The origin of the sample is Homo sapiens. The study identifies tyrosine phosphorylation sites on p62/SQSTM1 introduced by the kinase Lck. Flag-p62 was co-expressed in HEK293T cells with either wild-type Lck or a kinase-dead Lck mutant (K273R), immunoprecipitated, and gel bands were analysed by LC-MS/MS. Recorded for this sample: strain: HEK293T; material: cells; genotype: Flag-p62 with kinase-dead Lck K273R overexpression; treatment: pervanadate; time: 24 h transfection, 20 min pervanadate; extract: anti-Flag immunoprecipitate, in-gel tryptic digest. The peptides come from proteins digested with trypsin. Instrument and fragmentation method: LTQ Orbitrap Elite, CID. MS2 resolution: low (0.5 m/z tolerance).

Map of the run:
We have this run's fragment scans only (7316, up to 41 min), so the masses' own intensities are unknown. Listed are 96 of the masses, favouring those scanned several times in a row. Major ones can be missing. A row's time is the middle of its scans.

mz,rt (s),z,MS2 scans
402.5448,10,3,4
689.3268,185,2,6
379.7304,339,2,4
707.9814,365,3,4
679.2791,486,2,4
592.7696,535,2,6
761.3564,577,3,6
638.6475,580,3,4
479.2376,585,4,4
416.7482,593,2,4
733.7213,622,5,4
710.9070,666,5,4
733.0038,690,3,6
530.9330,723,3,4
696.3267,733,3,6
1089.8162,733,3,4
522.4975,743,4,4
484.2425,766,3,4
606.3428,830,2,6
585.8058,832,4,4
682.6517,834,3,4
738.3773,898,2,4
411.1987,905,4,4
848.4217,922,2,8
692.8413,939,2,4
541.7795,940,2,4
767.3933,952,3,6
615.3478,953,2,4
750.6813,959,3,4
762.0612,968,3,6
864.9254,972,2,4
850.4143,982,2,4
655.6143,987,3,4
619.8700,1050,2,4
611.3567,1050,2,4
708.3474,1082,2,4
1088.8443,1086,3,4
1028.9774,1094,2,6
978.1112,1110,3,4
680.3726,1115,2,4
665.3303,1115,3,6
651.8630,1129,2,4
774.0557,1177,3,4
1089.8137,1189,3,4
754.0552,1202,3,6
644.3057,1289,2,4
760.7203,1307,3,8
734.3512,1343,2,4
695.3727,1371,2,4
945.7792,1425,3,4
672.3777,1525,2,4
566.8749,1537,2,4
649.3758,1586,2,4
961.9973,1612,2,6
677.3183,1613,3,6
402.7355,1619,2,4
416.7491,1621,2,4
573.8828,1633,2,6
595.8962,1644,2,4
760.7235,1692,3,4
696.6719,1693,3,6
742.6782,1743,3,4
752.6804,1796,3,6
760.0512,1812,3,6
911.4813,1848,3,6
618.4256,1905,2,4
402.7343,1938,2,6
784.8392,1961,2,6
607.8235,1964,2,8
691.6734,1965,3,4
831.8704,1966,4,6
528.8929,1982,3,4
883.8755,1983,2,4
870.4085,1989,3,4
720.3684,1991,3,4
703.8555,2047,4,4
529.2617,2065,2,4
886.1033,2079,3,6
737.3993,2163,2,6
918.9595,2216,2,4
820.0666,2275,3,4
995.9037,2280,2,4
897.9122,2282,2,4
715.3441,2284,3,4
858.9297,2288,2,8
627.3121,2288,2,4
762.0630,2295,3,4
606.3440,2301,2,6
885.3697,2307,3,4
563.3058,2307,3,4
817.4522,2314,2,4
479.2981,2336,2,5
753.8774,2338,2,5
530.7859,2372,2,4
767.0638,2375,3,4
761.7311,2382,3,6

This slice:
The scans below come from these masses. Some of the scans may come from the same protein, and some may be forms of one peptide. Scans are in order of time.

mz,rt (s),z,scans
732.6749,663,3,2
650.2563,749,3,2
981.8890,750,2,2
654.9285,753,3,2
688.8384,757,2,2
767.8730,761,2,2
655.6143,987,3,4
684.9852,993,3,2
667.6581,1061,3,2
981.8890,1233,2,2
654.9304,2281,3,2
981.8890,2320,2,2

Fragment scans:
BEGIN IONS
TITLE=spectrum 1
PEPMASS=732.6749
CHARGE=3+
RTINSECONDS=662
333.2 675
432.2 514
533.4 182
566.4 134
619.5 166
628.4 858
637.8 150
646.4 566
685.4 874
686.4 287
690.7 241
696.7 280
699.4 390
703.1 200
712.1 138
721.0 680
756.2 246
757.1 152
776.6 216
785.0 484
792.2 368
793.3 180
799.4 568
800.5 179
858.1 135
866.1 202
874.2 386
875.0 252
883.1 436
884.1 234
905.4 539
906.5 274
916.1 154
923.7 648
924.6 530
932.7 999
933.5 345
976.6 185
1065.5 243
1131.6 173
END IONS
First choice: NMVHPNVIC(+57.02)DGC(+57.02)NGPVVGTR
Chance of being right: 0.99
From: Sequestosome-1 (SQSTM1, Q13501)
Identified fragments: 333.2: y3, 432.2: y4, 533.4: b9++, 566.4: y11++, 619.5: b11++, 628.4: y6, 646.4: y12++, 685.4: y7, 686.4: y7 13C, 690.7: b12-NH3++ or b12-H2O++, 699.4: b12++, 703.1: y13++, 756.2: b13++, 785.0: b14++, 792.2: b7, 793.3: b7 13C, 799.4: y8, 800.5: y8 13C, 858.1: y16++, 883.1: b16++, 905.4: b8, 906.5: b8 13C, 932.7: b17++, 1065.5: b9, 1131.6: y11

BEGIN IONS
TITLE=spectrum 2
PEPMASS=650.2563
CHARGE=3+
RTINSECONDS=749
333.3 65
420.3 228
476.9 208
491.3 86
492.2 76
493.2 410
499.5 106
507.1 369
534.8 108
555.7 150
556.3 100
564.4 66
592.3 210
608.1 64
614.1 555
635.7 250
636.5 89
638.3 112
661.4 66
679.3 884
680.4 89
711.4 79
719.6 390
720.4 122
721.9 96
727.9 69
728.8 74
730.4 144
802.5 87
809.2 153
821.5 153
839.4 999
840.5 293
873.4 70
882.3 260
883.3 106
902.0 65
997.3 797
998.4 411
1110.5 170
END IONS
First choice: C(+57.02)SVC(+57.02)PDYDLC(+57.02)SVC(+57.02)EGK
Chance of being right: 0.99
From: Sequestosome-1 (SQSTM1, Q13501)
Identified fragments: 333.3: y3, 420.3: y7++, 476.9: y8++, 493.2: y4, 499.5: b8++, 507.1: b4, 555.7: b9++, 592.3: y5, 635.7: b10++, 661.4: y6-H2O, 679.3: y6, 680.4: y6 13C, 719.6: b12-H2O++, 721.9: y12++, 728.8: b12++, 809.2: b13++, 839.4: y7, 840.5: y7 13C, 873.4: b14++, 882.3: b7, 883.3: b7 13C, 902.0: b15++, 997.3: b8, 998.4: b8 13C, 1110.5: b9

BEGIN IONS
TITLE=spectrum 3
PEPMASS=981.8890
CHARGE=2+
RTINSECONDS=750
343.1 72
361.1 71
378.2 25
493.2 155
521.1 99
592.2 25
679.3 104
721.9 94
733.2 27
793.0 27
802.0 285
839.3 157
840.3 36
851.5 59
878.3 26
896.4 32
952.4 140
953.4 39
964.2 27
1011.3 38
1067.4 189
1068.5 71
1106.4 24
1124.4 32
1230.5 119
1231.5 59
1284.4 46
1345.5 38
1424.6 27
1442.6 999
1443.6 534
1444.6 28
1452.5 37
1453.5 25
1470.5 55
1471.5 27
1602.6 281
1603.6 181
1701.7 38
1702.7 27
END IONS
Compared with scan 2, this peptide measures about 14.02 Da heavier. The peaks in common include scan 2's y4, y5, y6, y7 and y12++. Moved by the same mass: that scan's b4 to 521.1, b7 to 896.4, b8 to 1011.3, b9 to 1124.4.
First choice: C(+71.04)SVC(+57.02)PDYDLC(+57.02)SVC(+57.02)EGK
Chance of being right: 0.75
Alternative assignments: none of these (0.25)
From: Sequestosome-1 (SQSTM1, Q13501), if the peptide is right
Identified fragments: 343.1: b3-H2O, 361.1: b3, 493.2: y4, 521.1: b4, 592.2: y5, 679.3: y6, 721.9: y12++, 733.2: b6, 793.0: y13-H2O++, 802.0: y13++, 839.3: y7, 840.3: y7 13C, 851.5: y14++, 878.3: b7-H2O, 896.4: b7, 952.4: y8, 953.4: y8 13C, 1011.3: b8, 1067.4: y9, 1068.5: y9 13C, 1106.4: b9-H2O, 1124.4: b9, 1230.5: y10, 1231.5: y10 13C, 1284.4: b10, 1345.5: y11, 1424.6: y12-H2O, 1442.6: y12, 1443.6: y12 13C, 1452.5: b12-H2O, 1470.5: b12, 1471.5: b12 13C, 1602.6: y13, 1603.6: y13 13C, 1701.7: y14, 1702.7: y14 13C

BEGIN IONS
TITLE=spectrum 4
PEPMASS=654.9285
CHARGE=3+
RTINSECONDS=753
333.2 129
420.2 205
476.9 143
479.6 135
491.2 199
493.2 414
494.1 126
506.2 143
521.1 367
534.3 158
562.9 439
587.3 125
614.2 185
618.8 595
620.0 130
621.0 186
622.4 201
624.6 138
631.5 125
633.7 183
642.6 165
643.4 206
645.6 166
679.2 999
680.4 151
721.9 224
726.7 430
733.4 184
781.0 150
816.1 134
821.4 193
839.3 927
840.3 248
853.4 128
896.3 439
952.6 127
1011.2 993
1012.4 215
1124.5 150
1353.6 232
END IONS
Against scan 2, the neutral mass is about 14.02 Da heavier. Recurring here: scan 2's y3, y4, y6, y7, y7++, y8++ and y12++. Shifted by that mass, divided by the ion's charge: that scan's b4 to 521.1, b7 to 896.3, b8 to 1011.2, b8++ to 506.2, b9 to 1124.5.
First choice: C(+71.04)SVC(+57.02)PDYDLC(+57.02)SVC(+57.02)EGK
Chance of being right: 0.70
Alternative assignments: none of these (0.30)
From: Sequestosome-1 (SQSTM1, Q13501), if the peptide is right
Identified fragments: 333.2: y3, 420.2: y7++, 476.9: y8++, 493.2: y4, 494.1: y4 13C, 506.2: b8++, 521.1: b4, 534.3: y9++, 562.9: b9++, 633.7: b10-H2O++, 642.6: b10++, 679.2: y6, 680.4: y6 13C, 721.9: y12++, 726.7: b12-H2O++, 733.4: b6, 816.1: b13++, 821.4: y7-H2O, 839.3: y7, 840.3: y7 13C, 896.3: b7, 1011.2: b8, 1012.4: b8 13C, 1124.5: b9

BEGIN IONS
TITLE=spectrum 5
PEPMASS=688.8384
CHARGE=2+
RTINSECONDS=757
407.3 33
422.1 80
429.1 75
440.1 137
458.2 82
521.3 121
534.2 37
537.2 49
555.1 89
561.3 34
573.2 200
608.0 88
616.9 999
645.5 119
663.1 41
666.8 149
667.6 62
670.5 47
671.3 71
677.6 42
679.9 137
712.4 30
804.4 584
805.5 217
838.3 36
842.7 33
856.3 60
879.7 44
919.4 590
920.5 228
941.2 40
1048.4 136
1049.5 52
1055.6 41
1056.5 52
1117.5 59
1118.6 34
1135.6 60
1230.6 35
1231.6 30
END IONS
First choice: SGPSEDPSVNFLK
Chance of being right: 0.99
From: Sequestosome-1 (SQSTM1, Q13501)
Identified fragments: 407.3: y3, 440.1: b5-H2O, 458.2: b5, 521.3: y4, 555.1: b6-H2O, 573.2: b6, 608.0: y11-H2O++, 616.9: y11++, 645.5: y12++, 679.9: parent-H2O++, 804.4: y7, 805.5: y7 13C, 838.3: b9-H2O, 856.3: b9, 919.4: y8, 920.5: y8 13C, 1048.4: y9, 1049.5: y9 13C, 1135.6: y10, 1230.6: b12, 1231.6: b12 13C

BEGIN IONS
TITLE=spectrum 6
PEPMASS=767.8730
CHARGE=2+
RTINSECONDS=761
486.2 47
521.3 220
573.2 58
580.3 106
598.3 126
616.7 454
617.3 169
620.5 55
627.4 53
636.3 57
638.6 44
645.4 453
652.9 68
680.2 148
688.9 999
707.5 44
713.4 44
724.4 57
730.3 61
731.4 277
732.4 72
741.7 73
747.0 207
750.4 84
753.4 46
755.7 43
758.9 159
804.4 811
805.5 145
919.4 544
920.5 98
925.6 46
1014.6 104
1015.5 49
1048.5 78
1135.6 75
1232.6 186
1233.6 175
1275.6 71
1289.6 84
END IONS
Relative to scan 5, the neutral mass is about 158.07 Da heavier. Shared peaks include that scan's y4, y7, y8, y9, y10, y11++ and y12++. Shifted by that mass: that scan's b6 to 731.4 (b8 here), b9 to 1014.6 (b11 here).
First choice: SASGPSEDPSVNFLK
Chance of being right: 0.99
From: Sequestosome-1 (SQSTM1, Q13501)
Identified fragments: 521.3: y4, 598.3: b7-H2O, 616.7: y11++, 620.5: y5, 645.4: y12++, 688.9: y13++, 707.5: y6, 713.4: b8-H2O, 724.4: y14++, 731.4: b8, 732.4: b8 13C, 758.9: parent-H2O++, 804.4: y7, 805.5: y7 13C, 919.4: y8, 920.5: y8 13C, 1014.6: b11, 1015.5: b11 13C, 1048.5: y9, 1135.6: y10, 1232.6: y11, 1233.6: y11 13C, 1275.6: b13, 1289.6: y12

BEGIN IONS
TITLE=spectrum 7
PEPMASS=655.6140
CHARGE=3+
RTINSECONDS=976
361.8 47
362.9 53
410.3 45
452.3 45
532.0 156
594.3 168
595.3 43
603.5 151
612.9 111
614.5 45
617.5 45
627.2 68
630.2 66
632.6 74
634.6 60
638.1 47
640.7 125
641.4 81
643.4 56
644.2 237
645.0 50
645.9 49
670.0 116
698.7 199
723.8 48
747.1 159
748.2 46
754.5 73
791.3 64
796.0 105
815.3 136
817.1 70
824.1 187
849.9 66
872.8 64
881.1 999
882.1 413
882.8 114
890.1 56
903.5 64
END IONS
First choice: HGHFGWPGWEM(+15.99)GPPGNW
Chance of being right: 0.95
From: Sequestosome-1 (SQSTM1, Q13501)
Identified fragments: 361.8: b6++, 410.3: b7++, 532.0: b9++, 627.2: y6, 670.0: b11++, 698.7: b12++, 747.1: b13++, 824.1: b15++, 881.1: b16++, 903.5: y8

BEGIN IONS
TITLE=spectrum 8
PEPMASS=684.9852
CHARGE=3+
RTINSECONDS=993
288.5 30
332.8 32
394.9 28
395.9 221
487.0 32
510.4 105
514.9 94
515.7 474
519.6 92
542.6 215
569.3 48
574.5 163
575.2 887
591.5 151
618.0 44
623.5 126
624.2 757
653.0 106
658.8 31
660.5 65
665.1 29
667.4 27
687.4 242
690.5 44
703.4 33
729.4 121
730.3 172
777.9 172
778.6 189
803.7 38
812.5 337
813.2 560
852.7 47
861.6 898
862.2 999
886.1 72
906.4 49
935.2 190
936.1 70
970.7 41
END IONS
First choice: LAFPS(+79.97)PFGHLSEGFSHSR
Chance of being right: 0.95
From: Sequestosome-1 (SQSTM1, Q13501)
Identified fragments: 510.4: y9++, 542.6: y14+++, 574.5: b10++, 690.5: y6, 729.4: y13++, 813.2: y14++, 861.6: y15++, 886.1: y16-H3PO4++, 906.4: y8, 935.2: y16++, 970.7: y17++

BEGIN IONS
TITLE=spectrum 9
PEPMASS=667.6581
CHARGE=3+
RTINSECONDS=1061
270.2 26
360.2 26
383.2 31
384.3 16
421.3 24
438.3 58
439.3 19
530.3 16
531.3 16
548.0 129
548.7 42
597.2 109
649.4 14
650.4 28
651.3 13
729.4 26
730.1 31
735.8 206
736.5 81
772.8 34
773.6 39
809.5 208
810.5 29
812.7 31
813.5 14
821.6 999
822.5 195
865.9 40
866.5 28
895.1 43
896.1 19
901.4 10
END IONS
First choice: (+27.99)-LAFPSPFGHLSEGFSHSR
Chance of being right: 0.35
Alternative assignments: none of these (0.65)
From: Sequestosome-1 (SQSTM1, Q13501), if the peptide is right
Identified fragments: 360.2: b3, 548.0: y15+++ or b10++, 597.2: y16+++, 729.4: y13++, 772.8: y14++, 821.6: y15++, 895.1: y16++

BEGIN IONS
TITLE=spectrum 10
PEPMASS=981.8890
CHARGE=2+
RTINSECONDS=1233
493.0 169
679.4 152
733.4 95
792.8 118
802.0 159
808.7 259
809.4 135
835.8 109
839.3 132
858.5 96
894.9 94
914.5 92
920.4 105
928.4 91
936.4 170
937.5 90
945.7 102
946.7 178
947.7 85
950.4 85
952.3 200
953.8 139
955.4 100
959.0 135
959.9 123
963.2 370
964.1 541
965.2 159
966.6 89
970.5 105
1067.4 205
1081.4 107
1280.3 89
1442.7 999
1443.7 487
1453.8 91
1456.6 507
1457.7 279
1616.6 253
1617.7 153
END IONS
First choice: C(+57.02)SVC(+71.04)PDYDLC(+57.02)SVC(+57.02)EGK
Chance of being right: 0.90
From: Sequestosome-1 (SQSTM1, Q13501)
Identified fragments: 493.0: y4 or a4, 679.4: y6, 733.4: b6, 808.7: y13++, 839.3: y7, 858.5: y14++, 952.3: y8, 1067.4: y9, 1442.7: y12, 1443.7: y12 13C, 1616.6: y13, 1617.7: y13 13C

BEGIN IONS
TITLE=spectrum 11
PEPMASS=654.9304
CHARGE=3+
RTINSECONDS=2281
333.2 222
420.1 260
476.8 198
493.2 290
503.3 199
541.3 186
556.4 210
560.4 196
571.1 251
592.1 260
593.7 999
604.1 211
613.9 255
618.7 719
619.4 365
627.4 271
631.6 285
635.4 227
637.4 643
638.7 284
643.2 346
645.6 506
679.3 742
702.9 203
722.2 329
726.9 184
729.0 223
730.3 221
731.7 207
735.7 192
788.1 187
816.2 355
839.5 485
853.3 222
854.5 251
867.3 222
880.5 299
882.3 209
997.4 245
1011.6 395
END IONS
Compared with scan 2, this peptide measures about 14.02 Da heavier. Recurring here: scan 2's y3, y4, y5, y6, y7, y8++ and y12++. Moved by the same mass, divided by the ion's charge: scan 2's b8 to 1011.6, b13++ to 816.2, b14++ to 880.5.
First choice: C(+71.04)SVC(+57.02)PDYDLC(+57.02)SVC(+57.02)EGK
Chance of being right: 0.70
Alternative assignments: none of these (0.30)
From: Sequestosome-1 (SQSTM1, Q13501), if the peptide is right
Identified fragments: 333.2: y3, 476.8: y8++, 493.2: y4, 592.1: y5, 643.2: b10++, 679.3: y6, 722.2: y12++, 726.9: b12-H2O++, 816.2: b13++, 839.5: y7, 880.5: b14++, 1011.6: b8

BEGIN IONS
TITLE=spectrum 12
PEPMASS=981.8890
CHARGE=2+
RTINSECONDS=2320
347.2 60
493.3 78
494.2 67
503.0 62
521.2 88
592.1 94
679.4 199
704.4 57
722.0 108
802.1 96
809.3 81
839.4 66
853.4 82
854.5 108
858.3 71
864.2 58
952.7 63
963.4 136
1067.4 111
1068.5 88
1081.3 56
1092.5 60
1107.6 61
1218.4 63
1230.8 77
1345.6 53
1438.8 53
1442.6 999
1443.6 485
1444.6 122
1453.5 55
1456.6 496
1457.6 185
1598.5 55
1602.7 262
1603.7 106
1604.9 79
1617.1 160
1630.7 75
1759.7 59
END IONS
Same precursor as scan 10, but 18 min later. Shared peaks include scan 10's y6, y7, y8, y9, y12 and y14++.
First choice: C(+57.02)SVC(+71.04)PDYDLC(+57.02)SVC(+57.02)EGK
Chance of being right: 0.90
From: Sequestosome-1 (SQSTM1, Q13501)
Identified fragments: 347.2: b3, 521.2: b4, 592.1: y5, 679.4: y6, 722.0: y12++, 839.4: y7, 858.3: y14++, 952.7: y8, 1067.4: y9, 1068.5: y9 13C, 1107.6: b9-NH3, 1230.8: y10, 1345.6: y11, 1442.6: y12, 1443.6: y12 13C, 1453.5: b12-NH3, 1598.5: y13-H2O, 1602.7: a13, 1630.7: b13, 1759.7: b14

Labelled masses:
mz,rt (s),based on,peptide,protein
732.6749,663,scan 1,NMVHPNVIC(+57.02)DGC(+57.02)NGPVVGTR,SQSTM1
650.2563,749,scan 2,C(+57.02)SVC(+57.02)PDYDLC(+57.02)SVC(+57.02)EGK,SQSTM1
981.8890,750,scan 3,C(+71.04)SVC(+57.02)PDYDLC(+57.02)SVC(+57.02)EGK (uncertain),"SQSTM1, if the peptide is right"
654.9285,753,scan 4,C(+71.04)SVC(+57.02)PDYDLC(+57.02)SVC(+57.02)EGK (uncertain),"SQSTM1, if the peptide is right"
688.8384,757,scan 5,SGPSEDPSVNFLK,SQSTM1
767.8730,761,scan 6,SASGPSEDPSVNFLK,SQSTM1
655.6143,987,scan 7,HGHFGWPGWEM(+15.99)GPPGNW,SQSTM1
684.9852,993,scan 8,LAFPS(+79.97)PFGHLSEGFSHSR,SQSTM1
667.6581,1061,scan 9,(+27.99)-LAFPSPFGHLSEGFSHSR (only a guess),"SQSTM1, if the peptide is right"
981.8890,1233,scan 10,C(+57.02)SVC(+71.04)PDYDLC(+57.02)SVC(+57.02)EGK,SQSTM1
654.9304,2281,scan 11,C(+71.04)SVC(+57.02)PDYDLC(+57.02)SVC(+57.02)EGK (uncertain),"SQSTM1, if the peptide is right"
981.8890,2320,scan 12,C(+57.02)SVC(+71.04)PDYDLC(+57.02)SVC(+57.02)EGK,SQSTM1

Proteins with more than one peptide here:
- Scans 1, 2, 5, 6, 7, 8, 10 and 12: 6 peptides of Sequestosome-1 (SQSTM1, Q13501). These scans cover residues 120-139, 142-157, 166-183, 190-206 and 224-238 of its 440 residues. Scans 3, 4, 9 and 11 may belong here too.